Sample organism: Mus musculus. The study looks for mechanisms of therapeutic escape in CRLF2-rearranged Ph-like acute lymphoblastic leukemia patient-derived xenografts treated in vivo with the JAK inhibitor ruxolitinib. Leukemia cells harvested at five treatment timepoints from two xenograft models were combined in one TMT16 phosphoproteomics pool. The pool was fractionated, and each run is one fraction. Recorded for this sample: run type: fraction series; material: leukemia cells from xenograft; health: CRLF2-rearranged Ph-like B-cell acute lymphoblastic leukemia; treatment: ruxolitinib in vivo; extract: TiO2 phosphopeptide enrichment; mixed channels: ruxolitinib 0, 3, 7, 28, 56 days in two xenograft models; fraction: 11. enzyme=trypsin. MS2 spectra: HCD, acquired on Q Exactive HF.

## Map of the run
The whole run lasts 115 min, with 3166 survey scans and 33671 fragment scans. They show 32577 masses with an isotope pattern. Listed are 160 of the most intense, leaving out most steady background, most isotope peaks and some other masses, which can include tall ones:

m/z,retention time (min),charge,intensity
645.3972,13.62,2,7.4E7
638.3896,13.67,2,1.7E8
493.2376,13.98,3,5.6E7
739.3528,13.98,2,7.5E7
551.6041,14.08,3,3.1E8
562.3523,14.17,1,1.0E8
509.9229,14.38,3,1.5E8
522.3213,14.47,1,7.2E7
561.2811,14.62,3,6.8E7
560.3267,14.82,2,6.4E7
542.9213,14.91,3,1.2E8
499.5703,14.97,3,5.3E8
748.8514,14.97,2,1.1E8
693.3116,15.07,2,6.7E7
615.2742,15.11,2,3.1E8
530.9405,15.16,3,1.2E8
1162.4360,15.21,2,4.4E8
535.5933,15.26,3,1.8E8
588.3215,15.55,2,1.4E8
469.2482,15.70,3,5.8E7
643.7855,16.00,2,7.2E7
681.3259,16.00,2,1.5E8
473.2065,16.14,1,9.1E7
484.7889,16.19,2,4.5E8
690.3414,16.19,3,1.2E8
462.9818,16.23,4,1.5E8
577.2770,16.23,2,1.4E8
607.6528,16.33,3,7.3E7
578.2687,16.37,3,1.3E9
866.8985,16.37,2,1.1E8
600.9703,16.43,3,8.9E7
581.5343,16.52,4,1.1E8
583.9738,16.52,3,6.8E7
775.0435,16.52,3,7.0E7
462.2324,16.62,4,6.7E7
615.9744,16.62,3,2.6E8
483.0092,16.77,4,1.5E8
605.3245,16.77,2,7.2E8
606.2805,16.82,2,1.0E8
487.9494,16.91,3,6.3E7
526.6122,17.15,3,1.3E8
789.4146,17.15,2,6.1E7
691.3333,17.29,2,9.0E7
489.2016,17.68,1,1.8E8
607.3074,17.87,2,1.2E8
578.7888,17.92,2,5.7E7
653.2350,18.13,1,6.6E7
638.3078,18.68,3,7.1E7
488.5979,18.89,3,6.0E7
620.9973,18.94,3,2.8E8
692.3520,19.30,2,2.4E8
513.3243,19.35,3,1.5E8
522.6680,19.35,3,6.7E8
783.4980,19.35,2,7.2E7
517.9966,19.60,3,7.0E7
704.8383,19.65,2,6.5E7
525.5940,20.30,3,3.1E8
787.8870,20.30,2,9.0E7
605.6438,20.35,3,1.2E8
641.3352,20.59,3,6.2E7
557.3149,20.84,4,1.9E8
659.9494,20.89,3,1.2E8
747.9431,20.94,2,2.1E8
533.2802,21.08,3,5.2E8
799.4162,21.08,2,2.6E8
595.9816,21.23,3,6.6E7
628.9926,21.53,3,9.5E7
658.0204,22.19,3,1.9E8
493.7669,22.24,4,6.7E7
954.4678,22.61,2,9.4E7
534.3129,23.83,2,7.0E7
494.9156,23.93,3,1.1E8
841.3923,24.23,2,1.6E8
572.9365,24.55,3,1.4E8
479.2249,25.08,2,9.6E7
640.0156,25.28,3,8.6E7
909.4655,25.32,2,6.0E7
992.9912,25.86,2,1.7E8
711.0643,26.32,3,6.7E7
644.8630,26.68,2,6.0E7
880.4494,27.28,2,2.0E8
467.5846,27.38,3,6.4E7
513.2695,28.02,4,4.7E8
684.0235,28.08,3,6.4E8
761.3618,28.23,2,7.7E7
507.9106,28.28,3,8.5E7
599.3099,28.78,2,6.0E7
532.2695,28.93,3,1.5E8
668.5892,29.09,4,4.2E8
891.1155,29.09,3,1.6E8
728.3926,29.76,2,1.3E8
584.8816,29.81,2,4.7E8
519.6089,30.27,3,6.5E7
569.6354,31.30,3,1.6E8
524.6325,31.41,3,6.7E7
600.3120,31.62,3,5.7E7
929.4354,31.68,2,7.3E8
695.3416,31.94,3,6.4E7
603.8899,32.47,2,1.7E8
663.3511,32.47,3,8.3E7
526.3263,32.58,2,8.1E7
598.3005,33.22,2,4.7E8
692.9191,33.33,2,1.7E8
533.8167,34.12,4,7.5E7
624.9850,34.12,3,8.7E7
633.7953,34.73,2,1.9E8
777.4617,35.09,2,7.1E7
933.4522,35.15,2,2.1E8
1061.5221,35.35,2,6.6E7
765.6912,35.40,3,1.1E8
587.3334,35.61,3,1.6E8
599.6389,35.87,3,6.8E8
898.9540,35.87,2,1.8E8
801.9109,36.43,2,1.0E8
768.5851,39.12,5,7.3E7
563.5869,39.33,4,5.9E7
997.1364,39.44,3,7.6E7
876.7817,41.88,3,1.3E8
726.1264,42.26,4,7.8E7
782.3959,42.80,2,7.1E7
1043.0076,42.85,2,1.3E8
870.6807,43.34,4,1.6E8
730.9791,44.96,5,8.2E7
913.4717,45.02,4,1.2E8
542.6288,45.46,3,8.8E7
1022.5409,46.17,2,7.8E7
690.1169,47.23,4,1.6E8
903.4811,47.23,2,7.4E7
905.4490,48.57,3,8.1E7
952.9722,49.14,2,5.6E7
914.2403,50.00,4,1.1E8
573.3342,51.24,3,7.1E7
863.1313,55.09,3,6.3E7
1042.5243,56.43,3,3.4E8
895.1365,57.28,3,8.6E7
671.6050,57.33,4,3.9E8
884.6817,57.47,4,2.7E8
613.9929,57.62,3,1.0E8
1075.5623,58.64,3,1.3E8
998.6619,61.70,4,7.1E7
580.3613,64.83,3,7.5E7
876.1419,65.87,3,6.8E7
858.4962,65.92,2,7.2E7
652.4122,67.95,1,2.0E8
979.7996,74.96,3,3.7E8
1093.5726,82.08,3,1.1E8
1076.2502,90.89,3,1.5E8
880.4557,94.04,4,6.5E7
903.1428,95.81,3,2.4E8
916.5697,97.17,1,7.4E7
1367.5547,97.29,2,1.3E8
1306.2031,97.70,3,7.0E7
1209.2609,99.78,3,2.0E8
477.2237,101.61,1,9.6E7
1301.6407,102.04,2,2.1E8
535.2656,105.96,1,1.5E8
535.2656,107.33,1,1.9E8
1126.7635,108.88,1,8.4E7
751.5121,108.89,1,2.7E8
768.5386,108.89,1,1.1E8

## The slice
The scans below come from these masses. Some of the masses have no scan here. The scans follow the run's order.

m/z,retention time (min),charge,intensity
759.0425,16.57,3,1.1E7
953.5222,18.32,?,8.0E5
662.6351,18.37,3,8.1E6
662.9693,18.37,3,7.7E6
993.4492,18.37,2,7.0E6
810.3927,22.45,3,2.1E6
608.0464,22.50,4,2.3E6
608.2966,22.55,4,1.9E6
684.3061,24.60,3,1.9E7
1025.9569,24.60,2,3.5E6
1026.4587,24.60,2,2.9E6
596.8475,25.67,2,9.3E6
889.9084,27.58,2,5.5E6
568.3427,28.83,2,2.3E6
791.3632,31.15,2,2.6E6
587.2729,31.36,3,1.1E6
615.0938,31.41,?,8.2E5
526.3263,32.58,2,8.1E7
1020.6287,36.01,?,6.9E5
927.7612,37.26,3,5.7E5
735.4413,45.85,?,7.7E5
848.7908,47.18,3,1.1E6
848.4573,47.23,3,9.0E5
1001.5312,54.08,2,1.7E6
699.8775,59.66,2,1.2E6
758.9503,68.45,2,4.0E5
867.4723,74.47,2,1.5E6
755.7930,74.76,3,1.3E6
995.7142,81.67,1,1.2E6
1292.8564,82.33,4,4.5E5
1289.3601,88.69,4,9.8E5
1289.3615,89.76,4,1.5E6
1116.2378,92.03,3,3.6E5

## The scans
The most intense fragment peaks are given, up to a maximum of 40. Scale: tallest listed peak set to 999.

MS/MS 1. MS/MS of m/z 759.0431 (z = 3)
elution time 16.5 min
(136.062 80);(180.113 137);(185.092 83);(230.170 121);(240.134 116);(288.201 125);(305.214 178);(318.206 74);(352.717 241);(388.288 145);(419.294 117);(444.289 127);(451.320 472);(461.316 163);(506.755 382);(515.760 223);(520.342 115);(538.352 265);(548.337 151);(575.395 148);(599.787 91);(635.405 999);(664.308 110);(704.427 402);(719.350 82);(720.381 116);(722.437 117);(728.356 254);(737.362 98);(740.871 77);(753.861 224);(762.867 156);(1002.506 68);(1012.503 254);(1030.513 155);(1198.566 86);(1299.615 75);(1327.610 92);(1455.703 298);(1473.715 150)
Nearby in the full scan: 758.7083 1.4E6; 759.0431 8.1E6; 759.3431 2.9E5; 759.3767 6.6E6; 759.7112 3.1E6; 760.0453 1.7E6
Interpretation: [+304.2071]-GLT[+79.9663]LQGFDQELNVDWR (prob. 0.25); else [+304.2071]-RPMVVDMC[+57.0215]IREIES[+79.9663]R (prob. 0.10); else something unlisted (prob. 0.65)
Assignments for the first candidate:
tag ion 305.214
y(12)(2+) 753.861
b(8)-H2O 1198.566
b(9)-NH3 1327.610
b(10)-H2O 1455.703
b(10) 1473.715

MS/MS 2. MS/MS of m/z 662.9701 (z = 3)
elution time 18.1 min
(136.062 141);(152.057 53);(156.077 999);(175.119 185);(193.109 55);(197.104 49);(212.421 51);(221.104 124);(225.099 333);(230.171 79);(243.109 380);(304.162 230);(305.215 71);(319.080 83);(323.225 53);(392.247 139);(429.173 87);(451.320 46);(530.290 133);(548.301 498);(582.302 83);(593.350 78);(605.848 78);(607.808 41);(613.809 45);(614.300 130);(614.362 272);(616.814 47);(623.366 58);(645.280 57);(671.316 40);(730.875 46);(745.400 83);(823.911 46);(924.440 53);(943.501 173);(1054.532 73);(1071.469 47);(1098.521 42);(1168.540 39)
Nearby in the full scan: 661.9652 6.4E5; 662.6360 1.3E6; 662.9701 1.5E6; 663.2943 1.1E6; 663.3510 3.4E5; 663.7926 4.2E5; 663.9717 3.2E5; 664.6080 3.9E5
Interpretation: [+304.2071]-SSSPRGEASS[+79.9663]LNGESH with an M+1 precursor (prob. 0.45); else [+304.2071]-SSS[+79.9663]PRGEASSLNGESH with an M+1 precursor (prob. 0.30); else something unlisted (prob. 0.25)
Assignments for the first candidate:
y(1) 156.077
y(2)-H2O 225.099
y(2) 243.109
tag ion 305.215
b(1) 392.247
y(4) 429.173
b(3)-H2O 548.301
b(9)(2+) 582.302
b(10)-H3PO4(2+) 616.814

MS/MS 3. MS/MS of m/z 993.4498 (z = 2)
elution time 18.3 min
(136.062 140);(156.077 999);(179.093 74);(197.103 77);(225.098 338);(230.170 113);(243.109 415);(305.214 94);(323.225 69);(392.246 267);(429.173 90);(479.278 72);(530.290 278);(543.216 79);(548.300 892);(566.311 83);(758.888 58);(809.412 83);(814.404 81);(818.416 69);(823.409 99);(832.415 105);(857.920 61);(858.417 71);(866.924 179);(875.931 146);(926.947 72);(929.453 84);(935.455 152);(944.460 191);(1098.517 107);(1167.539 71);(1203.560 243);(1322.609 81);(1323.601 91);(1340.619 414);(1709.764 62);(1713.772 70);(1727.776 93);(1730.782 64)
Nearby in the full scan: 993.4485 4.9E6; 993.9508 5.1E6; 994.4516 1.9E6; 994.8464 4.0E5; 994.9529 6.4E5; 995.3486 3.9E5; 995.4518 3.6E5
Interpretation: [+304.2071]-SSS[+79.9663]PRGEASSLNGESH (prob. 0.75); else [+304.2071]-SSSPRGEAS[+79.9663]SLNGESH (prob. 0.15); else [+304.2071]-SSSPRGEASS[+79.9663]LNGESH (prob. 0.10)
Assignments for the first candidate:
y(1) 156.077
y(2)-H2O 225.098
y(2) 243.109
tag ion 305.214
b(1) 392.246
y(4) 429.173
b(2) 479.278
y(5) 543.216
b(3)-H3PO4 548.300
b(13)-H3PO4(2+) 758.888
b(14)-H3PO4(2+) 823.409
b(15)-H3PO4(2+) 866.924
precursor-H3PO4(2+) 944.460
y(13)-H2O 1322.609
y(13)-NH3 1323.601
y(13) 1340.619

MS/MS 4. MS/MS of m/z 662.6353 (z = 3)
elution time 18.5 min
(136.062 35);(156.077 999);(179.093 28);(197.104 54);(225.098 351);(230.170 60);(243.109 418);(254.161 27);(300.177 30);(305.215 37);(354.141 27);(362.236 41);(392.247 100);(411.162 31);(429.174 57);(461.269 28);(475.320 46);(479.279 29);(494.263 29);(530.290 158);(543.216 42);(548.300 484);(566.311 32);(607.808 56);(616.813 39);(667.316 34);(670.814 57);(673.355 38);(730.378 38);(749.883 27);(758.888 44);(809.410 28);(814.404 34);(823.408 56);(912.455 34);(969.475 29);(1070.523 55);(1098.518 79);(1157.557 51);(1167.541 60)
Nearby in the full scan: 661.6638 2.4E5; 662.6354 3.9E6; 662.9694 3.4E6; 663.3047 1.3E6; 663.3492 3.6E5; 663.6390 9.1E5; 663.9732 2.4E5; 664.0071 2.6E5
Interpretation: [+304.2071]-SSS[+79.9663]PRGEASSLNGESH (prob. 0.95)
Assignments:
y(1) 156.077
y(2)-H2O 225.098
y(2) 243.109
int(PR) 254.161
tag ion 305.215
y(3)-H2O 354.141
b(1) 392.247
y(4)-H2O 411.162
y(4) 429.174
b(2)-H2O 461.269
b(2) 479.279
b(7)-H3PO4(2+) 494.263
y(5) 543.216
b(3)-H3PO4 548.300
b(10)-H3PO4(2+) 616.813
y(13)(2+) 670.814
b(11)-H3PO4(2+) 673.355
b(12)-H3PO4(2+) 730.378
b(13)-H3PO4(2+) 758.888
b(14)-H3PO4(2+) 823.408

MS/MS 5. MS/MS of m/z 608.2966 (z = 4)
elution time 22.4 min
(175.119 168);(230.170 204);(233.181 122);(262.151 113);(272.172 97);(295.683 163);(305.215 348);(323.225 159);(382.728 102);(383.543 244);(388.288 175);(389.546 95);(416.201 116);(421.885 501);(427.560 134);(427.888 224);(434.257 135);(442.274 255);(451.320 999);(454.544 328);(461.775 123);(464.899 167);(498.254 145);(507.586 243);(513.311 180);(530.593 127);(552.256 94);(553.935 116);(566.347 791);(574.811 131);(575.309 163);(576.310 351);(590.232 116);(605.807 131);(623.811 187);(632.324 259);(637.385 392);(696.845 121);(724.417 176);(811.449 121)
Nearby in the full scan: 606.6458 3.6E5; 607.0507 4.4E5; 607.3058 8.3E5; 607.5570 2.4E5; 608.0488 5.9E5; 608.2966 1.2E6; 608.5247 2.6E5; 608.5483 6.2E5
Interpretation: [+304.2071]-ERFARS[+79.9663]DDEQSSADK[+304.2071] with an M+1 precursor (prob. 0.95)
Assignments:
b(2)(2+) 295.683
tag ion 305.215
b(7)(3+) 416.201
b(1) 434.257
y(1) 451.320
b(8)(3+) 454.544
y(2) 566.347
b(7)-H3PO4(2+) 574.811
b(7)-H3PO4(2+)+i 575.309
b(8)-H3PO4(2+) 632.324
y(3) 637.385
b(9)-H3PO4(2+) 696.845
y(4) 724.417
y(5) 811.449

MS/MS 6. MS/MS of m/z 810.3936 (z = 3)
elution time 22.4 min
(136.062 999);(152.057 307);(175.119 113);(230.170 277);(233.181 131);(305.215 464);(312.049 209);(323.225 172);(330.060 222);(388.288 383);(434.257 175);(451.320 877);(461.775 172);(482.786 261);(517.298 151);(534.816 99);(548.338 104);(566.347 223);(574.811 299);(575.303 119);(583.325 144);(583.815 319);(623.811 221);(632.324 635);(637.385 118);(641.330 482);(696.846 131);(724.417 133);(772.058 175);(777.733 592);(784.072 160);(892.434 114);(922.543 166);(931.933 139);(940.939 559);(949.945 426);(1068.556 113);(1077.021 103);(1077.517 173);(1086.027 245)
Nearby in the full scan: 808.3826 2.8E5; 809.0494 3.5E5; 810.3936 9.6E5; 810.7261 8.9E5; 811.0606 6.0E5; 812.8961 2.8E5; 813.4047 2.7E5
Interpretation: [+304.2071]-ERFARS[+79.9663]DDEQSSADK[+304.2071] (prob. 0.98)
Assignments:
tag ion 305.215
b(1) 434.257
y(1) 451.320
b(5)(2+) 482.786
b(6)-H3PO4(2+) 517.298
y(2)-H2O 548.338
y(2) 566.347
b(7)-H3PO4(2+) 574.811
b(8)-H3PO4(2+) 632.324
y(3) 637.385
b(9)-H3PO4(2+) 696.846
y(4) 724.417
precursor-H3PO4(3+) 777.733
b(14)-H3PO4(2+) 940.939
y(7) 1068.556

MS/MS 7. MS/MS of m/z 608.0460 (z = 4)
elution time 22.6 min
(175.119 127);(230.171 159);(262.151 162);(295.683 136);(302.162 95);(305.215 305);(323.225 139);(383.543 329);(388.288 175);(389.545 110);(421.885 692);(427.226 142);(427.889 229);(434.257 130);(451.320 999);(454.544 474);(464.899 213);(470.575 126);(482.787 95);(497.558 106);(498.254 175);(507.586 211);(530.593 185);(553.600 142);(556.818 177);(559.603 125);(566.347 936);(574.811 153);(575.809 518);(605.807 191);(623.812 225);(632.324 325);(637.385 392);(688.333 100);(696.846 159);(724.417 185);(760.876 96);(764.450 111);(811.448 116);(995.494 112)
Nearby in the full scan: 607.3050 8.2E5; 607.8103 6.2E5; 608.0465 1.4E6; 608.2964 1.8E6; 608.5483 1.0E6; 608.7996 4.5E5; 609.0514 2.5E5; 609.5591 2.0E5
The same neutral mass as scan 6, at another charge and at about the same time. Recurring here: scan 6's b(1), b(5)(2+), y(1), y(2), y(3) and y(4).
Interpretation: [+304.2071]-ERFARS[+79.9663]DDEQSSADK[+304.2071] (prob. 0.99)
Assignments:
b(2)(2+) 295.683
tag ion 305.215
b(1) 434.257
y(1) 451.320
b(8)(3+) 454.544
b(5)(2+) 482.787
b(9)(3+) 497.558
y(2) 566.347
b(7)-H3PO4(2+) 574.811
b(8)-H3PO4(2+) 632.324
y(3) 637.385
b(9)-H3PO4(2+) 696.846
y(4) 724.417
b(10)-H3PO4(2+) 760.876
y(5) 811.448

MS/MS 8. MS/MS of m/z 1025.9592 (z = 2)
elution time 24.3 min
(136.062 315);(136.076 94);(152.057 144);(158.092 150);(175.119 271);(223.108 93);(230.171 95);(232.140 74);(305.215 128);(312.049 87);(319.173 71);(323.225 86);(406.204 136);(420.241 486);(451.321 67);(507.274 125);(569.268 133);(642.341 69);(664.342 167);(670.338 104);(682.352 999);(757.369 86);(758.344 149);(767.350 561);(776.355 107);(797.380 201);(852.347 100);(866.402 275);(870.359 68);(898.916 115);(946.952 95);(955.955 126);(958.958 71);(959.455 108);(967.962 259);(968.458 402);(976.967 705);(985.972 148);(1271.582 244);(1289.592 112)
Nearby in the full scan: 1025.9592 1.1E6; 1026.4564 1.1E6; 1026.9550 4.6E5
Interpretation: [+304.2071]-DSYSSSRS[+79.9663]DLYSSGR (prob. 0.75); else [+304.2071]-DSYSS[+79.9663]SRSDLYSSGR (prob. 0.10); else [+304.2071]-DSYSSS[+79.9663]RSDLYSSGR (prob. 0.10)
Assignments for the first candidate:
immonium Y 136.076
y(1)-NH3 158.092
y(1) 175.119
y(2) 232.140
tag ion 305.215
y(3) 319.173
y(4) 406.204
b(1) 420.241
b(2) 507.274
y(5) 569.268
a(3) 642.341
y(6)-H2O 664.342
b(3) 670.338
y(6) 682.352
b(4) 757.369
y(14)-H3PO4(2+) 767.350
y(7) 797.380
y(8)-H3PO4 866.402
precursor-H3PO4(2+) 976.967
b(9)-H3PO4 1271.582

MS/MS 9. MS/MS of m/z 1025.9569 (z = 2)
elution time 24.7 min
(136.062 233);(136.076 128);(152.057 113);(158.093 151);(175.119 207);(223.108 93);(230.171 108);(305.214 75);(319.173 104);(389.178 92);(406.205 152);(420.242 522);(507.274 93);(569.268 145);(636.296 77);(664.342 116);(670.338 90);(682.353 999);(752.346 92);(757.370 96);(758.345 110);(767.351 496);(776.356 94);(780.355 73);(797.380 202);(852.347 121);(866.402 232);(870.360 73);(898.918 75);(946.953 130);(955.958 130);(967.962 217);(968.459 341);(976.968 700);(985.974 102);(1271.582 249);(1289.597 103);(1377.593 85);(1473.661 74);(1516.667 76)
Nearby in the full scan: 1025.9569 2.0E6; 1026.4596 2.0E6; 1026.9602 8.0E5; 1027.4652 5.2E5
Interpretation: [+304.2071]-DSYSSSRS[+79.9663]DLYSSGR (prob. 0.80); else [+304.2071]-DSYSS[+79.9663]SRSDLYSSGR (prob. 0.10); else [+304.2071]-DSYSSS[+79.9663]RSDLYSSGR (prob. 0.10)
Assignments for the first candidate:
immonium Y 136.076
y(1)-NH3 158.093
y(1) 175.119
tag ion 305.214
y(3) 319.173
y(4)-NH3 389.178
y(4) 406.205
b(1) 420.242
b(2) 507.274
y(5) 569.268
b(9)-H3PO4(2+) 636.296
y(6)-H2O 664.342
b(3) 670.338
y(6) 682.353
b(4) 757.370
y(14)-H3PO4(2+) 767.351
y(7)-NH3 780.355
y(7) 797.380
y(8)-H3PO4 866.402
precursor-H3PO4(2+) 976.968
b(9)-H3PO4 1271.582

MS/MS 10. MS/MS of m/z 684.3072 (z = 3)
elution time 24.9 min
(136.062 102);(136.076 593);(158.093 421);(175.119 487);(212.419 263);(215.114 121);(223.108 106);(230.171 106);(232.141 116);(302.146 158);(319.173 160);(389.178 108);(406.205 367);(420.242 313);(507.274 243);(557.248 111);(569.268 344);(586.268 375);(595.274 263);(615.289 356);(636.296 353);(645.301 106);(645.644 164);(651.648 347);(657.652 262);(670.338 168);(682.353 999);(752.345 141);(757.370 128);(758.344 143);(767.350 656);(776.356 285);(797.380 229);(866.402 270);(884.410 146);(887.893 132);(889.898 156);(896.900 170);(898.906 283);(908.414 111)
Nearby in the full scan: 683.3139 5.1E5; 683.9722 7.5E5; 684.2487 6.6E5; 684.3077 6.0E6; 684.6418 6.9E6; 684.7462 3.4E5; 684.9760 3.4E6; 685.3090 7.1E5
Interpretation: [+304.2071]-DSYSSS[+79.9663]RSDLYSSGR (prob. 0.40); else [+304.2071]-DSYSS[+79.9663]SRSDLYSSGR (prob. 0.40); else [+304.2071]-DSYSSSRS[+79.9663]DLYSSGR (prob. 0.15)
Assignments for the first candidate:
immonium Y 136.076
y(1)-NH3 158.093
y(1) 175.119
y(2)-NH3 215.114
y(2) 232.141
y(3)-NH3 302.146
y(3) 319.173
y(4)-NH3 389.178
y(4) 406.205
b(1) 420.242
b(2) 507.274
y(5) 569.268
b(9)-H3PO4(2+) 636.296
precursor-H3PO4(3+) 651.648
b(3) 670.338
y(6) 682.353
b(4) 757.370
y(14)-H3PO4(2+) 767.350
y(7) 797.380
y(8)-H2O 866.402
y(8) 884.410

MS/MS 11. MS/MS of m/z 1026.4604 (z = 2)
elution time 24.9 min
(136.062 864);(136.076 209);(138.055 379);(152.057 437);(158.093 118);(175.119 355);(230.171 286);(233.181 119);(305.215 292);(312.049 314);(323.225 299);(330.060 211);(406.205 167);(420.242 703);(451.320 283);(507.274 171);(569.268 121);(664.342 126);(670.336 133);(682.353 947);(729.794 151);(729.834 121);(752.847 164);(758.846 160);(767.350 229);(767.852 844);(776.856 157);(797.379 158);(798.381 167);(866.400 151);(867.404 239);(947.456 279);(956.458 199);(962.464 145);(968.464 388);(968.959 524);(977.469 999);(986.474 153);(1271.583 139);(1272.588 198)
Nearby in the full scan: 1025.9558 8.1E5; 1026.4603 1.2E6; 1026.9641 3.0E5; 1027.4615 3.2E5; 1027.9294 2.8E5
Interpretation: [+304.2071]-DSYSSSRS[+79.9663]DLYSSGR with an M+1 precursor (prob. 0.75); else [+304.2071]-DSYS[+79.9663]SSRSDLYSSGR with an M+1 precursor (prob. 0.05); else [+304.2071]-DSYSS[+79.9663]SRSDLYSSGR with an M+1 precursor (prob. 0.05); else [+304.2071]-DSYSSS[+79.9663]RSDLYSSGR with an M+1 precursor (prob. 0.05)
Assignments for the first candidate:
immonium Y 136.076
y(1)-NH3 158.093
y(1) 175.119
tag ion 305.215
y(4) 406.205
b(1) 420.242
b(2) 507.274
y(5) 569.268
y(6)-H2O 664.342
b(3) 670.336
y(6) 682.353
y(14)-H3PO4(2+) 767.350
y(14)-H3PO4(2+)+i 767.852
y(7) 797.379
y(7)+i 798.381
y(8)-H3PO4 866.400
y(8)-H3PO4+i 867.404
b(9)-H3PO4 1271.583
b(9)-H3PO4+i 1272.588

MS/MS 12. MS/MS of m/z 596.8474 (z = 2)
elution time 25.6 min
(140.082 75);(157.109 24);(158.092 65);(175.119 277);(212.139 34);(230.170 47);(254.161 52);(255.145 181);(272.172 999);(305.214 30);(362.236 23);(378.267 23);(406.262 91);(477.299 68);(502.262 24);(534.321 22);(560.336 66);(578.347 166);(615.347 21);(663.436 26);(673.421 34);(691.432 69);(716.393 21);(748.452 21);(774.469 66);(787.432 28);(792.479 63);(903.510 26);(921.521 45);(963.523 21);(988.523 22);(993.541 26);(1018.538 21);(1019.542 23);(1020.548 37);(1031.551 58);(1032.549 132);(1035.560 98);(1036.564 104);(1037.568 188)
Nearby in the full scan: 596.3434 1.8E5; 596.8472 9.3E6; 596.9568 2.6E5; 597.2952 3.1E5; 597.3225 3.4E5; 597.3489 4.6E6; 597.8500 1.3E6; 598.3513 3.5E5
Interpretation: [+304.2071]-TATITEPR (prob. 0.99)
Assignments:
y(1)-H2O 157.109
y(1)-NH3 158.092
y(1) 175.119
y(2)-H2O 254.161
y(2)-NH3 255.145
y(2) 272.172
tag ion 305.214
a(1) 378.267
b(1) 406.262
b(2) 477.299
y(4) 502.262
b(3)-H2O 560.336
b(3) 578.347
y(5) 615.347
a(4) 663.436
b(4)-H2O 673.421
b(4) 691.432
y(6) 716.393
b(5)-H2O 774.469
y(7) 787.432
b(5) 792.479
b(6)-H2O 903.510
b(6) 921.521

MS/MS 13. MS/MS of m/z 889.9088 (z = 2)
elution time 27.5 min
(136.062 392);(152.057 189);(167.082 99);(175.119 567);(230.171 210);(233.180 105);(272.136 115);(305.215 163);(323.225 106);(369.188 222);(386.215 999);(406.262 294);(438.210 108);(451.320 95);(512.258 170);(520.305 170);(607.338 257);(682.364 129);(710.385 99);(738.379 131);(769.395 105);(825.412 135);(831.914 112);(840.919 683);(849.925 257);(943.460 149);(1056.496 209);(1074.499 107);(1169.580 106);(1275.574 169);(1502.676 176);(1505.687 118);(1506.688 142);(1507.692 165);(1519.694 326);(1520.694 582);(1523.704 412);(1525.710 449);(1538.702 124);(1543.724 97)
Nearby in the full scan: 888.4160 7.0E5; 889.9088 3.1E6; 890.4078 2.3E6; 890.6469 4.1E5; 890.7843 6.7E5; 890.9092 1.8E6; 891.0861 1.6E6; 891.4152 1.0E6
Interpretation: [+304.2071]-TNSMSSSGLGS[+79.9663]PNR (prob. 0.99)
Assignments:
y(1) 175.119
y(2)-NH3 272.136
tag ion 305.215
y(3)-NH3 369.188
y(3) 386.215
b(1) 406.262
y(5)-H3PO4 512.258
b(2) 520.305
b(3) 607.338
y(7)-H3PO4 682.364
a(4) 710.385
b(4) 738.379
y(8)-H3PO4 769.395
b(5) 825.412
precursor-H3PO4(2+) 840.919
y(10)-H3PO4 943.460
b(8) 1056.496
y(11)-H3PO4 1074.499
b(9) 1169.580
y(13)-H3PO4 1275.574

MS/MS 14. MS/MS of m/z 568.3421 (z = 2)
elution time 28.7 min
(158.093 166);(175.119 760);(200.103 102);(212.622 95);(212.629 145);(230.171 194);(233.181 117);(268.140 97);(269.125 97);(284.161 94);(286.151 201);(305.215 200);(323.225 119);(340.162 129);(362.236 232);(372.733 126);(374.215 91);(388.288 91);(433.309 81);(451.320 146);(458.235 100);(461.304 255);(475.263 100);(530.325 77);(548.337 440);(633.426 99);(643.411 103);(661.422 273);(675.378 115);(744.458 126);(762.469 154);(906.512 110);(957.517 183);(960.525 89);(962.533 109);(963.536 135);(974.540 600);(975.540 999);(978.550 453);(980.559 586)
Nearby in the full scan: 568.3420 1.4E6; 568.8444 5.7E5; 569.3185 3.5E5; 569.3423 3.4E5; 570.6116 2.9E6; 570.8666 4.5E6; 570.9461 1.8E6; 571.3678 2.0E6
Interpretation: [+304.2071]-GVSLTAQR (prob. 0.99)
Assignments:
y(1)-NH3 158.093
y(1) 175.119
y(2)-NH3 286.151
tag ion 305.215
b(1) 362.236
y(3) 374.215
a(2) 433.309
y(4)-NH3 458.235
b(2) 461.304
y(4) 475.263
b(3)-H2O 530.325
b(3) 548.337
a(4) 633.426
b(4)-H2O 643.411
b(4) 661.422
y(6) 675.378
b(5)-H2O 744.458
b(5) 762.469

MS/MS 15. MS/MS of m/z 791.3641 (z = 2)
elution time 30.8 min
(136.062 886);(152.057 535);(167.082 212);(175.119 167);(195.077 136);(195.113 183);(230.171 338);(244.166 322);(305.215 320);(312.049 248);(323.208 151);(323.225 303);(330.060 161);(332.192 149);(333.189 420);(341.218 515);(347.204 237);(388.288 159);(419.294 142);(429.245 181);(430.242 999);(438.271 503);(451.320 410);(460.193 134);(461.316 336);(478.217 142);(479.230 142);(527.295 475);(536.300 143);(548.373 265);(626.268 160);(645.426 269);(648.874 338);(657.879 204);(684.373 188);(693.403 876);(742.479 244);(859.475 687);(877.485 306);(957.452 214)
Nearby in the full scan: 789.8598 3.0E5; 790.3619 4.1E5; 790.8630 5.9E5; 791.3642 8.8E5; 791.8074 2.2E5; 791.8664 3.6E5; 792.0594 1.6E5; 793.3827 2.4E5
Interpretation: none found

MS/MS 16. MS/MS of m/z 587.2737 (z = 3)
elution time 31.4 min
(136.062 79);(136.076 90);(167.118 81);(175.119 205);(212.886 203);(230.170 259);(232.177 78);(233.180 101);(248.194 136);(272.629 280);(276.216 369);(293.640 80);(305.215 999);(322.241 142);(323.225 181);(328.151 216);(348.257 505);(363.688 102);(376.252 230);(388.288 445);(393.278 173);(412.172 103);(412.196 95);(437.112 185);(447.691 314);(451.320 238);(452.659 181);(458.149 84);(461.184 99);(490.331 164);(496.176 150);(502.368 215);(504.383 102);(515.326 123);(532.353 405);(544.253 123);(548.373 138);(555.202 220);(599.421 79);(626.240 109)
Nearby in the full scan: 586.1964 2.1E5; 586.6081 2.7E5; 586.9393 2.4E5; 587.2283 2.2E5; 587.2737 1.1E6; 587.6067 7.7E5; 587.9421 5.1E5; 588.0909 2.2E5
Interpretation: unassigned

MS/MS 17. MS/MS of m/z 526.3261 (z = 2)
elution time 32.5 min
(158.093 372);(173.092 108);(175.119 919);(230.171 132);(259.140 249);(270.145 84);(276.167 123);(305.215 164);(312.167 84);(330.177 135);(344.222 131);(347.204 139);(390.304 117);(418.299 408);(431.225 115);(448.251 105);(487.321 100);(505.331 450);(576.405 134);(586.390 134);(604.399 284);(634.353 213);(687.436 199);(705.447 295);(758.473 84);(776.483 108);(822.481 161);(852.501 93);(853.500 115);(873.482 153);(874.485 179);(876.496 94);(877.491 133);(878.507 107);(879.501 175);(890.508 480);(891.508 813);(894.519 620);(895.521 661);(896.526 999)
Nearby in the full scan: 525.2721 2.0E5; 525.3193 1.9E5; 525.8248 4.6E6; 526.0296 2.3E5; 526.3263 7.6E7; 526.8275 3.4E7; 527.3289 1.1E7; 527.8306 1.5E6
Interpretation: [+304.2071]-LSVTATR (prob. 0.99)
Assignments:
y(1)-NH3 158.093
int(TA) 173.092
y(1) 175.119
y(2)-NH3 259.140
y(2) 276.167
tag ion 305.215
y(3)-NH3 330.177
y(3) 347.204
a(1) 390.304
b(1) 418.299
y(4)-NH3 431.225
y(4) 448.251
b(2)-H2O 487.321
b(2) 505.331
a(3) 576.405
b(3)-H2O 586.390
b(3) 604.399
y(6) 634.353
b(4)-H2O 687.436
b(4) 705.447
b(5)-H2O 758.473
b(5) 776.483

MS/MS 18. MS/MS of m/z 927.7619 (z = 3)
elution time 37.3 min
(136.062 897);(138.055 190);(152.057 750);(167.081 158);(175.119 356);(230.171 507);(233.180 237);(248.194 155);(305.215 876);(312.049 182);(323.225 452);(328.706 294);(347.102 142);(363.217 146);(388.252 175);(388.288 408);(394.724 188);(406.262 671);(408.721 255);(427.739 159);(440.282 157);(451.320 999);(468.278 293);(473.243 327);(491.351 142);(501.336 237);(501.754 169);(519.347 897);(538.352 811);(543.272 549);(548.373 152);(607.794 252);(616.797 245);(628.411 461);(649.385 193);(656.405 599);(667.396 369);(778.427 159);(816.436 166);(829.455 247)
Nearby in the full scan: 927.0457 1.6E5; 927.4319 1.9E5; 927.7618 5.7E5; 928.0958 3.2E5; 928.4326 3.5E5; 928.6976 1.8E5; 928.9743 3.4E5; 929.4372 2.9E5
Interpretation: [+304.2071]-QVTRDY[+79.9663]DEEEQGYDSEK[+304.2071] with an M+2 precursor (prob. 0.30); else [+304.2071]-QVTRDYDEEEQGY[+79.9663]DSEK[+304.2071] with an M+2 precursor (prob. 0.30); else [+304.2071]-QVT[+79.9663]RDYDEEEQGYDSEK[+304.2071] with an M+2 precursor (prob. 0.05); else something unlisted (prob. 0.35)
Assignments for the first candidate:
tag ion 305.215
y(1) 451.320
y(5)(2+) 473.243
y(6)(2+) 501.754
y(3)-H2O 649.385
y(3) 667.396

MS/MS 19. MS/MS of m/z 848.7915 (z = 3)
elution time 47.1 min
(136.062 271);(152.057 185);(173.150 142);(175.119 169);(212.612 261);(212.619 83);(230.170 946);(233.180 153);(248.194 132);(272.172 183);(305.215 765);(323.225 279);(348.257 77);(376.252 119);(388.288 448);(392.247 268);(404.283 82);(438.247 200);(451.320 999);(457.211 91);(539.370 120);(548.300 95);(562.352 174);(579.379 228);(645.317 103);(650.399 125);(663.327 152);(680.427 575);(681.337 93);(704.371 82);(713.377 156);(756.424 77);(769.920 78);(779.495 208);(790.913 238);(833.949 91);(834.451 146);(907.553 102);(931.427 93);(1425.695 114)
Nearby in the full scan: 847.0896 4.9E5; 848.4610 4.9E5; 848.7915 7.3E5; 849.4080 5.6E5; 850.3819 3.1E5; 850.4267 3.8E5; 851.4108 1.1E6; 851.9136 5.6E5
Interpretation: [+304.2071]-SSSDK[+304.2071]ES[+79.9663]NLQVTQK[+304.2071] with an M+1 precursor (prob. 0.85); else [+304.2071]-SSS[+79.9663]DK[+304.2071]ESNLQVTQK[+304.2071] with an M+1 precursor (prob. 0.05)
Assignments for the first candidate:
tag ion 305.215
b(1) 392.247
y(1) 451.320
b(3)-H2O 548.300
y(2)-NH3 562.352
y(2) 579.379
b(4)-H2O 663.327
y(3) 680.427
b(4) 681.337
b(8)-H3PO4(2+) 713.377
b(9)-H3PO4(2+) 769.920
y(4) 779.495
b(10)-H3PO4(2+) 833.949
b(10)-H3PO4(2+)+i 834.451
y(5) 907.553

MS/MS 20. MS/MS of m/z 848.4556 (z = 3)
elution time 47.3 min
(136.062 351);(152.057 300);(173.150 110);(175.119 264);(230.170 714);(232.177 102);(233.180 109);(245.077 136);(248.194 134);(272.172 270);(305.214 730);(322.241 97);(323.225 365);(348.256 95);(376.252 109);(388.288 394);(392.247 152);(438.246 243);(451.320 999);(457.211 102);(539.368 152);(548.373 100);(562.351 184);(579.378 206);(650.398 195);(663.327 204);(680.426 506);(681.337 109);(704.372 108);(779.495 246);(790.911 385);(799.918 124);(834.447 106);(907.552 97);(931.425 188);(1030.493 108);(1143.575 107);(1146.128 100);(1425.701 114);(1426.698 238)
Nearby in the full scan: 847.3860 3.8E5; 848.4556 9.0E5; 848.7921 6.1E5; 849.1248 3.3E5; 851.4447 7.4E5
Interpretation: [+304.2071]-SSSDK[+304.2071]ES[+79.9663]NLQVTQK[+304.2071] (prob. 0.85); else [+304.2071]-SSS[+79.9663]DK[+304.2071]ESNLQVTQK[+304.2071] (prob. 0.10); else [+304.2071]-SS[+79.9663]SDK[+304.2071]ESNLQVTQK[+304.2071] (prob. 0.05)
Assignments for the first candidate:
tag ion 305.214
b(1) 392.247
y(1) 451.320
y(2)-NH3 562.351
y(2) 579.378
b(4)-H2O 663.327
y(3) 680.426
b(4) 681.337
y(4) 779.495
y(5) 907.552

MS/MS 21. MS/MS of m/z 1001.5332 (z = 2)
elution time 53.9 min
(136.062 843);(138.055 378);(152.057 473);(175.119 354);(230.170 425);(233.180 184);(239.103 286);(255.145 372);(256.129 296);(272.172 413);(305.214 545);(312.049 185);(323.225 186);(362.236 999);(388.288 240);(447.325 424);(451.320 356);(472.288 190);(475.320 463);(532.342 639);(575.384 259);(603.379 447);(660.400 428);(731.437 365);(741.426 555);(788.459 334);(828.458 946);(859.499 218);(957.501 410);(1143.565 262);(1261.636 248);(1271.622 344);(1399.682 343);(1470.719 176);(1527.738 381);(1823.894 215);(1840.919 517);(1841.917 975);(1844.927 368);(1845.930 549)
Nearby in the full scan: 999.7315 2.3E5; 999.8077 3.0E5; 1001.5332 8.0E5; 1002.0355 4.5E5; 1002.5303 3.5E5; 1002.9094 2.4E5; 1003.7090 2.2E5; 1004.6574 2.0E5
Interpretation: [+304.2071]-AVGAGGAAAAS[+79.9663]GLAVYRR (prob. 0.70); else [+304.2071]-AVGAGGAAAASGLAVY[+79.9663]RR (prob. 0.20)
Assignments for the first candidate:
y(1) 175.119
tag ion 305.214
a(2) 447.325
b(2) 475.320
b(3) 532.342
a(4) 575.384
b(4) 603.379
b(5) 660.400
b(7) 788.459
b(8) 859.499
y(10) 1143.565
y(14) 1399.682
y(15) 1470.719
y(16) 1527.738

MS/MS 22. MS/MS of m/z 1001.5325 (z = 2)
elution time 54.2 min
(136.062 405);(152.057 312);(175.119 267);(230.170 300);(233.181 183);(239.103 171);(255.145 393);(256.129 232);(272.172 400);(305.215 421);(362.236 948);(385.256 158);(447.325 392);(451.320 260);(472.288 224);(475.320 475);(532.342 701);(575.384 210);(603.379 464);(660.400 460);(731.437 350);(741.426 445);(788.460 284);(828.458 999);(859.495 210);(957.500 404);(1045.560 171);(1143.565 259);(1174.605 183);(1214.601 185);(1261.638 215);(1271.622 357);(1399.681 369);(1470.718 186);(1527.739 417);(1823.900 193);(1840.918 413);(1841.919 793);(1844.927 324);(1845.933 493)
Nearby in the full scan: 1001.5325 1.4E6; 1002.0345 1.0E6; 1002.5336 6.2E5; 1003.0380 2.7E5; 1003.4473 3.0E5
Interpretation: [+304.2071]-AVGAGGAAAAS[+79.9663]GLAVYRR (prob. 0.60); else [+304.2071]-AVGAGGAAAASGLAVY[+79.9663]RR (prob. 0.25); else something unlisted (prob. 0.15)
Assignments for the first candidate:
y(1) 175.119
tag ion 305.215
a(2) 447.325
b(2) 475.320
b(3) 532.342
a(4) 575.384
b(4) 603.379
b(5) 660.400
b(7) 788.460
b(8) 859.495
y(10) 1143.565
y(11) 1214.601
y(14) 1399.681
y(15) 1470.718
y(16) 1527.739

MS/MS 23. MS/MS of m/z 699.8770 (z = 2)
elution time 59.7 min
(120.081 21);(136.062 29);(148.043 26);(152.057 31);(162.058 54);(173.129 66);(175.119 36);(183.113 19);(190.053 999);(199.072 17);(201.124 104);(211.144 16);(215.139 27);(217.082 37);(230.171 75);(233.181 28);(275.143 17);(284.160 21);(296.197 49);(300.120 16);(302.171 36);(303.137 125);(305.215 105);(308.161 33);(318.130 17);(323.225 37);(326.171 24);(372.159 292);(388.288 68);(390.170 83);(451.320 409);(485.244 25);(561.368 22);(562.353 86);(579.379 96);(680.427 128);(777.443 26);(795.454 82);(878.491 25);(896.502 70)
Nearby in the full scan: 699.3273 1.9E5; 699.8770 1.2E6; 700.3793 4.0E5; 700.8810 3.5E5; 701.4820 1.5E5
Interpretation: [+42.0106]-M[+15.9949]ISLTDTQK[+304.2071] (prob. 0.99)
Assignments:
a(1) 162.058
int(IS-CO) 173.129
int(IS-H2O) 183.113
b(1) 190.053
int(TD-H2O) 199.072
int(IS) 201.124
int(LT) 215.139
int(TD) 217.082
a(2) 275.143
int(SLT-H2O) 284.160
int(TDT-H2O) 300.120
int(SLT) 302.171
b(2) 303.137
tag ion 305.215
int(TDT) 318.130
b(3)-CH4SO 326.171
b(3)-H2O 372.159
b(3) 390.170
y(1) 451.320
b(4)-H2O 485.244
y(2)-H2O 561.368
y(2)-NH3 562.353
y(2) 579.379
y(3) 680.427
y(4)-H2O 777.443
y(4) 795.454
y(5)-H2O 878.491
y(5) 896.502

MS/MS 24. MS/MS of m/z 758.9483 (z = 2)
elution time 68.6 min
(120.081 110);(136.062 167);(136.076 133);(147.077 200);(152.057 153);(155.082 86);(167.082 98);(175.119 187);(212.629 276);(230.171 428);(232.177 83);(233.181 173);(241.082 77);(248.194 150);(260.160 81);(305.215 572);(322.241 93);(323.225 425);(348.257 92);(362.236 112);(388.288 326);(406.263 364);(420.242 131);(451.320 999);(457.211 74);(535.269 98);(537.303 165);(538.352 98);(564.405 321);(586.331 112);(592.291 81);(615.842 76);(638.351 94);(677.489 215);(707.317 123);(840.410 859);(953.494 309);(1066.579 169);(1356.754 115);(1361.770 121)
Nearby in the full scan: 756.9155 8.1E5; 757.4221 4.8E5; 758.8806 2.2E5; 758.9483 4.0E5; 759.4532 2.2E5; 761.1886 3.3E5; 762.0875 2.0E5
Interpretation: [+304.2071]-TMTSDILK[+304.2071] (prob. 0.99)
Assignments:
tag ion 305.215
b(1) 406.263
y(1) 451.320
b(2) 537.303
y(2) 564.405
b(3) 638.351
y(3) 677.489
b(5) 840.410
b(6) 953.494
b(7) 1066.579

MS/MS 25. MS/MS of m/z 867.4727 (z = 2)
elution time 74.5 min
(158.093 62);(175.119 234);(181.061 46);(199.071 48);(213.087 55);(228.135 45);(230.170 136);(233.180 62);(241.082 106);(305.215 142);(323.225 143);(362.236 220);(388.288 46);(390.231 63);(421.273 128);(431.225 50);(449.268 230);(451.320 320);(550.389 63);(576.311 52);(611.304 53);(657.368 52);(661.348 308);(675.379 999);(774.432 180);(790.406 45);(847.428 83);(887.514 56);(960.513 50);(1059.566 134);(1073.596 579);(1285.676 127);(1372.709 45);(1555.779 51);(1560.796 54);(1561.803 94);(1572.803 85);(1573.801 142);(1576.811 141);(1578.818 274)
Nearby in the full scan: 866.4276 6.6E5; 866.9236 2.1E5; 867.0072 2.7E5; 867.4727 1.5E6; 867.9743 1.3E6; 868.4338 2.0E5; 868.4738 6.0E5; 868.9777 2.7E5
Interpretation: [+304.2071]-GSPDLLGDVQSSVR (prob. 0.99)
Assignments:
y(1)-NH3 158.093
y(1) 175.119
int(PD) 213.087
int(VQ) 228.135
tag ion 305.215
b(1) 362.236
a(2) 421.273
y(4)-NH3 431.225
b(2) 449.268
y(5) 576.311
int(PDLLGD) 611.304
y(6)-H2O 657.368
b(4) 661.348
y(6) 675.379
b(5) 774.432
y(7) 790.406
y(8) 847.428
b(6) 887.514
y(9) 960.513
b(8) 1059.566
y(10) 1073.596
y(12) 1285.676
y(13) 1372.709

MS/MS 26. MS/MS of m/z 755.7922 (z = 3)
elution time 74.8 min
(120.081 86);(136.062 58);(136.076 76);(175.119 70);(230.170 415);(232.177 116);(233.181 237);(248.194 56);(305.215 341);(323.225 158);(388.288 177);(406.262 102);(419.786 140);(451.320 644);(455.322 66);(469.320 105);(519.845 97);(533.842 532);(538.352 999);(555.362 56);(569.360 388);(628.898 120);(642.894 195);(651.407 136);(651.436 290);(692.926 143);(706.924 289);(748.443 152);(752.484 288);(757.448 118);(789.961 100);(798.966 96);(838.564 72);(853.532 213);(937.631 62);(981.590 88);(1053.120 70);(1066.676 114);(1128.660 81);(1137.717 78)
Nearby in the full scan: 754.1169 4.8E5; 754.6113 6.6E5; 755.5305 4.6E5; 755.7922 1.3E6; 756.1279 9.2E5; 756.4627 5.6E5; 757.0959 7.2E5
Interpretation: [+304.2071]-TK[+304.2071]VEAFQTTISK[+304.2071] (prob. 0.99)
Assignments:
immonium F 120.081
tag ion 305.215
b(1) 406.262
b(2)(2+) 419.786
y(1) 451.320
b(3)(2+) 469.320
b(4)(2+) 533.842
y(2) 538.352
b(5)(2+) 569.360
b(6)(2+) 642.894
y(3) 651.436
b(7)(2+) 706.924
b(8)-H2O(2+) 748.443
y(4) 752.484
b(8)(2+) 757.448
b(9)-H2O(2+) 798.966
b(2) 838.564
y(5) 853.532
b(3) 937.631
y(6) 981.590
b(4) 1066.676
y(7) 1128.660
b(5) 1137.717

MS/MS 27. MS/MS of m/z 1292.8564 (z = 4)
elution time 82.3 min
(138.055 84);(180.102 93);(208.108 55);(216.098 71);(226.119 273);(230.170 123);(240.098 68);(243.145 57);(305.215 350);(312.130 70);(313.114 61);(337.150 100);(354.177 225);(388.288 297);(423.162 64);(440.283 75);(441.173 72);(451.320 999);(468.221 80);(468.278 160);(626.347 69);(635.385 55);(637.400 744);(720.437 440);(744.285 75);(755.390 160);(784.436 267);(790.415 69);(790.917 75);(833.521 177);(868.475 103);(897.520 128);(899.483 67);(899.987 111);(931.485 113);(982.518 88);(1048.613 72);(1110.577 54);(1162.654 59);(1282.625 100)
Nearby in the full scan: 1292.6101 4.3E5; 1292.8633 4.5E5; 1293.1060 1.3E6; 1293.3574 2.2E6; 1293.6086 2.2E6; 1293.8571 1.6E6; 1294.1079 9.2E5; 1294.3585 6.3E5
Interpretation: [+304.2071]-YGTELNQGDM[+15.9949]K[+304.2071]PPSYDS[+79.9663]DEGNETEVQPQQNSQLM[+15.9949]WK[+304.2071] (prob. 0.30); else [+304.2071]-YGTELNQGDM[+15.9949]K[+304.2071]PPS[+79.9663]YDSDEGNETEVQPQQNSQLM[+15.9949]WK[+304.2071] (prob. 0.25); else [+304.2071]-YGTELNQGDM[+15.9949]K[+304.2071]PPSYDSDEGNET[+79.9663]EVQPQQNSQLM[+15.9949]WK[+304.2071] (prob. 0.15); else [+304.2071]-YGTELNQGDM[+15.9949]K[+304.2071]PPSY[+79.9663]DSDEGNETEVQPQQNSQLM[+15.9949]WK[+304.2071] (prob. 0.10); else something unlisted (prob. 0.20)
Assignments for the first candidate:
int(SQ) 216.098
int(QP) 226.119
tag ion 305.215
int(QPQ) 354.177
a(1) 440.283
y(1) 451.320
int(PQQN) 468.221
b(1) 468.278
b(3) 626.347
y(2) 637.400
y(3)-CH4SO 720.437
b(4) 755.390
y(3) 784.436
y(10)(2+) 790.415
y(10)(2+)+i 790.917
y(4)-CH4SO 833.521
b(5) 868.475
y(4) 897.520
b(11)(2+) 931.485
b(6) 982.518
y(6)-CH4SO 1048.613
b(7) 1110.577
y(7)-CH4SO 1162.654
b(9) 1282.625

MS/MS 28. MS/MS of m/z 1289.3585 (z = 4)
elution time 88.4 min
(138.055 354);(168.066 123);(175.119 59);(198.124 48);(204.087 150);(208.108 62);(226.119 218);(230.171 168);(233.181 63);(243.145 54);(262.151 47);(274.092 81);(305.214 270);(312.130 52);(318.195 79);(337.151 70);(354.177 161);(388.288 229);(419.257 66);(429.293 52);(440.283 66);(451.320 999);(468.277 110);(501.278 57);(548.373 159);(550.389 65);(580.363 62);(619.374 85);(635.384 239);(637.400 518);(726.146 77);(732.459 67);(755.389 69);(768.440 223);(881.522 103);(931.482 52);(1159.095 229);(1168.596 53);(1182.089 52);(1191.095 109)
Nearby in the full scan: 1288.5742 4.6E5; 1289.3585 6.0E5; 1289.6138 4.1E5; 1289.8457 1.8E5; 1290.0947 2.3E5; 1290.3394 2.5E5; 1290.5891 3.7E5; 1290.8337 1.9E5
Interpretation: [+304.2071]-YGTELNQGDM[+15.9949]K[+304.2071]PPSYDSDEGNETEVQPQQNS[+79.9663]QLMWK[+304.2071] with an M+2 precursor (prob. 0.25); else [+304.2071]-YGTELNQGDM[+15.9949]K[+304.2071]PPSYDS[+79.9663]DEGNETEVQPQQNSQLMWK[+304.2071] with an M+2 precursor (prob. 0.10); else [+304.2071]-YGTELNQGDM[+15.9949]K[+304.2071]PPS[+79.9663]YDSDEGNETEVQPQQNSQLMWK[+304.2071] with an M+2 precursor (prob. 0.10); else [+304.2071]-YGTELNQGDM[+15.9949]K[+304.2071]PPSYDSDEGNET[+79.9663]EVQPQQNSQLMWK[+304.2071] with an M+2 precursor (prob. 0.05); else something unlisted (prob. 0.50)
Assignments for the first candidate:
tag ion 305.214
int(QPQ) 354.177
a(1) 440.283
y(1) 451.320
b(1) 468.277
y(2) 637.400
b(4) 755.389
y(3) 768.440
y(4) 881.522
b(11)(2+) 931.482

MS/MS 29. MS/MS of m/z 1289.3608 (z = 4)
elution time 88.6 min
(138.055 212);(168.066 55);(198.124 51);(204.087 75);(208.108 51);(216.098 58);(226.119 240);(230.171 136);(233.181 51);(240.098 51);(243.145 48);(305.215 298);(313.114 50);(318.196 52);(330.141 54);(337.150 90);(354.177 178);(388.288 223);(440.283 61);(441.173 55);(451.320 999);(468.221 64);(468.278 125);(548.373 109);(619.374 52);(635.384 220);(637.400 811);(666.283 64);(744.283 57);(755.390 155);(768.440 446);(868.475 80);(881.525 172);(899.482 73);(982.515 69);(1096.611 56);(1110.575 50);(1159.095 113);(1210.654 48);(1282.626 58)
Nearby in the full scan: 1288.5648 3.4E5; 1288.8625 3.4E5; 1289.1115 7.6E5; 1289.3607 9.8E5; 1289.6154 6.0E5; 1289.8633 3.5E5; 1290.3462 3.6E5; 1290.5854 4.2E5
Interpretation: [+304.2071]-YGTELNQGDM[+15.9949]K[+304.2071]PPSYDS[+79.9663]DEGNETEVQPQQNSQLMWK[+304.2071] with an M+2 precursor (prob. 0.30); else [+304.2071]-YGTELNQGDM[+15.9949]K[+304.2071]PPS[+79.9663]YDSDEGNETEVQPQQNSQLMWK[+304.2071] with an M+2 precursor (prob. 0.25); else [+304.2071]-YGTELNQGDM[+15.9949]K[+304.2071]PPSYDSDEGNET[+79.9663]EVQPQQNSQLMWK[+304.2071] with an M+2 precursor (prob. 0.20); else something unlisted (prob. 0.25)
Assignments for the first candidate:
int(QP-CO) 198.124
int(SQ) 216.098
int(QP) 226.119
tag ion 305.215
int(QNS) 330.141
int(QPQ) 354.177
a(1) 440.283
y(1) 451.320
int(PQQN) 468.221
b(1) 468.278
y(2) 637.400
b(4) 755.390
y(3) 768.440
b(5) 868.475
y(4) 881.525
b(6) 982.515
y(6) 1096.611
b(7) 1110.575
y(7) 1210.654
b(9) 1282.626

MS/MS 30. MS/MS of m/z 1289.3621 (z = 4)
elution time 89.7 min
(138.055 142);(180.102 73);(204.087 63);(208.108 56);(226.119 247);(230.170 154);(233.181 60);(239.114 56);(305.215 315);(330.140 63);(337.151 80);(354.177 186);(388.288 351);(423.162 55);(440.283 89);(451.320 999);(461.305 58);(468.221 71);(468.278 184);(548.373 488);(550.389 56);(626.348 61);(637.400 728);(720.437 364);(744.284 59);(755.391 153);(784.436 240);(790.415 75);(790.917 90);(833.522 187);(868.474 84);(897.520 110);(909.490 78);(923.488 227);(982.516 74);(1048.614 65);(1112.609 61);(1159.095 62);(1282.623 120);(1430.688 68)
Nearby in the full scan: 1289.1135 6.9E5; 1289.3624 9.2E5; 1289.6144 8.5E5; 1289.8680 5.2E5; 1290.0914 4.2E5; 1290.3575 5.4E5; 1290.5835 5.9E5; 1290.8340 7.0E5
Interpretation: [+304.2071]-YGTELNQGDMK[+304.2071]PPSYDS[+79.9663]DEGNETEVQPQQNSQLM[+15.9949]WK[+304.2071] with an M+2 precursor (prob. 0.30); else [+304.2071]-YGTELNQGDMK[+304.2071]PPS[+79.9663]YDSDEGNETEVQPQQNSQLM[+15.9949]WK[+304.2071] with an M+2 precursor (prob. 0.30); else [+304.2071]-YGTELNQGDMK[+304.2071]PPSYDSDEGNET[+79.9663]EVQPQQNSQLM[+15.9949]WK[+304.2071] with an M+2 precursor (prob. 0.20); else [+304.2071]-YGTELNQGDMK[+304.2071]PPSY[+79.9663]DSDEGNETEVQPQQNSQLM[+15.9949]WK[+304.2071] with an M+2 precursor (prob. 0.05); else something unlisted (prob. 0.15)
Assignments for the first candidate:
int(QP) 226.119
tag ion 305.215
int(QNS) 330.140
int(QPQ) 354.177
a(1) 440.283
y(1) 451.320
int(PQQN) 468.221
b(1) 468.278
b(3) 626.348
y(2) 637.400
y(3)-CH4SO 720.437
b(4) 755.391
y(3) 784.436
y(10)(2+) 790.415
y(10)(2+)+i 790.917
y(4)-CH4SO 833.522
b(5) 868.474
y(4) 897.520
b(11)(2+) 923.488
b(6) 982.516
y(6)-CH4SO 1048.614
y(6) 1112.609
b(9) 1282.623

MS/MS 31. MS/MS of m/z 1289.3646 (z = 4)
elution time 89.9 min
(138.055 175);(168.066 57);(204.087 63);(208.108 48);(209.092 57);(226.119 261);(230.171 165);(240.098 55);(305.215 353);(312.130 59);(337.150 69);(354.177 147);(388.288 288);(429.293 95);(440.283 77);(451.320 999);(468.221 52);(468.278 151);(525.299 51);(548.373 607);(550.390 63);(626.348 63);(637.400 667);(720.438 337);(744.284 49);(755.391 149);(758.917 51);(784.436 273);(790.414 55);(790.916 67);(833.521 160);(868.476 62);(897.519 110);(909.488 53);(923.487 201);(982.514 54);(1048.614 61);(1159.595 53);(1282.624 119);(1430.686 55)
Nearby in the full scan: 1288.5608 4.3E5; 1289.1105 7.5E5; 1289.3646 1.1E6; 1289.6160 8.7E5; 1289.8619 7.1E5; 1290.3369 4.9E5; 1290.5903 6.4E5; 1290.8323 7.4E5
Interpretation: [+304.2071]-YGTELNQGDMK[+304.2071]PPSYDS[+79.9663]DEGNETEVQPQQNSQLM[+15.9949]WK[+304.2071] with an M+2 precursor (prob. 0.30); else [+304.2071]-YGTELNQGDMK[+304.2071]PPS[+79.9663]YDSDEGNETEVQPQQNSQLM[+15.9949]WK[+304.2071] with an M+2 precursor (prob. 0.25); else [+304.2071]-YGTELNQGDMK[+304.2071]PPSYDSDEGNET[+79.9663]EVQPQQNSQLM[+15.9949]WK[+304.2071] with an M+2 precursor (prob. 0.15); else [+304.2071]-YGTELNQGDMK[+304.2071]PPSYDSDEGNETEVQPQQNS[+79.9663]QLM[+15.9949]WK[+304.2071] with an M+2 precursor (prob. 0.05); else something unlisted (prob. 0.25)
Assignments for the first candidate:
int(QP) 226.119
tag ion 305.215
int(QPQ) 354.177
a(1) 440.283
y(1) 451.320
int(PQQN) 468.221
b(1) 468.278
b(2) 525.299
b(3) 626.348
y(2) 637.400
y(3)-CH4SO 720.438
b(4) 755.391
y(3) 784.436
y(10)(2+) 790.414
y(10)(2+)+i 790.916
y(4)-CH4SO 833.521
b(5) 868.476
y(4) 897.519
b(11)(2+) 923.487
b(6) 982.514
y(6)-CH4SO 1048.614
b(9) 1282.624

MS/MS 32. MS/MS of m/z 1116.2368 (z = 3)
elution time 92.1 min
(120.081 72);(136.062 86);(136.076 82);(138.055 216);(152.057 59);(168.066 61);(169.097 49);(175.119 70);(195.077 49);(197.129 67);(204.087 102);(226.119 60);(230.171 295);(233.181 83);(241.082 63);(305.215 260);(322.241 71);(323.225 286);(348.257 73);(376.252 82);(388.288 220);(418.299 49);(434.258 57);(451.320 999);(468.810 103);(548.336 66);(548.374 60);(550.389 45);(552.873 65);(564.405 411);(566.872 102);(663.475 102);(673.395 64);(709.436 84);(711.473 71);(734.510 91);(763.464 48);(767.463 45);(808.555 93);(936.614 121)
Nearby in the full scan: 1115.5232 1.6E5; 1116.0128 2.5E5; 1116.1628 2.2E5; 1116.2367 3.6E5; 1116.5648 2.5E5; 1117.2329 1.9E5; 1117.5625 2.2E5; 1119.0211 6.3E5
Interpretation: [+304.2071]-AK[+304.2071]QPVIGDQNS[+79.9663]DS[+79.9663]DEM[+15.9949]LAVLK[+304.2071] (prob. 0.90)
Assignments:
int(PV) 197.129
int(QP) 226.119
tag ion 305.215
a(1) 348.257
b(1) 376.252
y(1) 451.320
b(3)(2+) 468.810
y(2) 564.405
b(5)(2+) 566.872
y(3) 663.475
b(8)(2+) 709.436
y(4) 734.510
b(2) 808.555
b(3) 936.614

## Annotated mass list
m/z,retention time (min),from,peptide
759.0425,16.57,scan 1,[+304.2071]-GLT[+79.9663]LQGFDQELNVDWR (only a guess)
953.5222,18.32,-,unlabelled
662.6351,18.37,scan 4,[+304.2071]-SSS[+79.9663]PRGEASSLNGESH
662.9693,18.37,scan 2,[+304.2071]-SSSPRGEASS[+79.9663]LNGESH with an M+1 precursor (only a guess)
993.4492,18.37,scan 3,[+304.2071]-SSS[+79.9663]PRGEASSLNGESH (site uncertain)
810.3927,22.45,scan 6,[+304.2071]-ERFARS[+79.9663]DDEQSSADK[+304.2071]
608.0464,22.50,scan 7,[+304.2071]-ERFARS[+79.9663]DDEQSSADK[+304.2071]
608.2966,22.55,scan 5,[+304.2071]-ERFARS[+79.9663]DDEQSSADK[+304.2071] with an M+1 precursor
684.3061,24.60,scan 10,[+304.2071]-DSYSSS[+79.9663]RSDLYSSGR (site uncertain)
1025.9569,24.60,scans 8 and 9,[+304.2071]-DSYSSSRS[+79.9663]DLYSSGR (site uncertain)
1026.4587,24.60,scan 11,[+304.2071]-DSYSSSRS[+79.9663]DLYSSGR with an M+1 precursor (site uncertain)
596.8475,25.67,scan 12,[+304.2071]-TATITEPR
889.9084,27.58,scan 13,[+304.2071]-TNSMSSSGLGS[+79.9663]PNR
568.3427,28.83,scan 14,[+304.2071]-GVSLTAQR
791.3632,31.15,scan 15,unlabelled
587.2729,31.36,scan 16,unlabelled
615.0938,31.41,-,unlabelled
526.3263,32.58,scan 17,[+304.2071]-LSVTATR
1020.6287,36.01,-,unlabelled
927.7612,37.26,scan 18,[+304.2071]-QVTRDY[+79.9663]DEEEQGYDSEK[+304.2071] with an M+2 precursor (only a guess)
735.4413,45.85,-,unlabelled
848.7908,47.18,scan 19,[+304.2071]-SSSDK[+304.2071]ES[+79.9663]NLQVTQK[+304.2071] with an M+1 precursor (site uncertain)
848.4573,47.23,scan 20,[+304.2071]-SSSDK[+304.2071]ES[+79.9663]NLQVTQK[+304.2071] (site uncertain)
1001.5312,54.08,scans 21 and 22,[+304.2071]-AVGAGGAAAAS[+79.9663]GLAVYRR (site uncertain)
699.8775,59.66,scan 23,[+42.0106]-M[+15.9949]ISLTDTQK[+304.2071]
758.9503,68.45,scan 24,[+304.2071]-TMTSDILK[+304.2071]
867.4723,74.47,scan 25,[+304.2071]-GSPDLLGDVQSSVR
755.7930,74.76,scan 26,[+304.2071]-TK[+304.2071]VEAFQTTISK[+304.2071]
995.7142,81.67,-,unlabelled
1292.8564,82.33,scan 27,[+304.2071]-YGTELNQGDM[+15.9949]K[+304.2071]PPSYDS[+79.9663]DEGNETEVQPQQNSQLM[+15.9949]WK[+304.2071] (site uncertain)
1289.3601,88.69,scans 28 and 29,[+304.2071]-YGTELNQGDM[+15.9949]K[+304.2071]PPSYDS[+79.9663]DEGNETEVQPQQNSQLMWK[+304.2071] with an M+2 precursor (only a guess)
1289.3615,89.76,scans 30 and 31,[+304.2071]-YGTELNQGDMK[+304.2071]PPSYDS[+79.9663]DEGNETEVQPQQNSQLM[+15.9949]WK[+304.2071] with an M+2 precursor (site uncertain)
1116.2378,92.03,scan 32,[+304.2071]-AK[+304.2071]QPVIGDQNS[+79.9663]DS[+79.9663]DEM[+15.9949]LAVLK[+304.2071]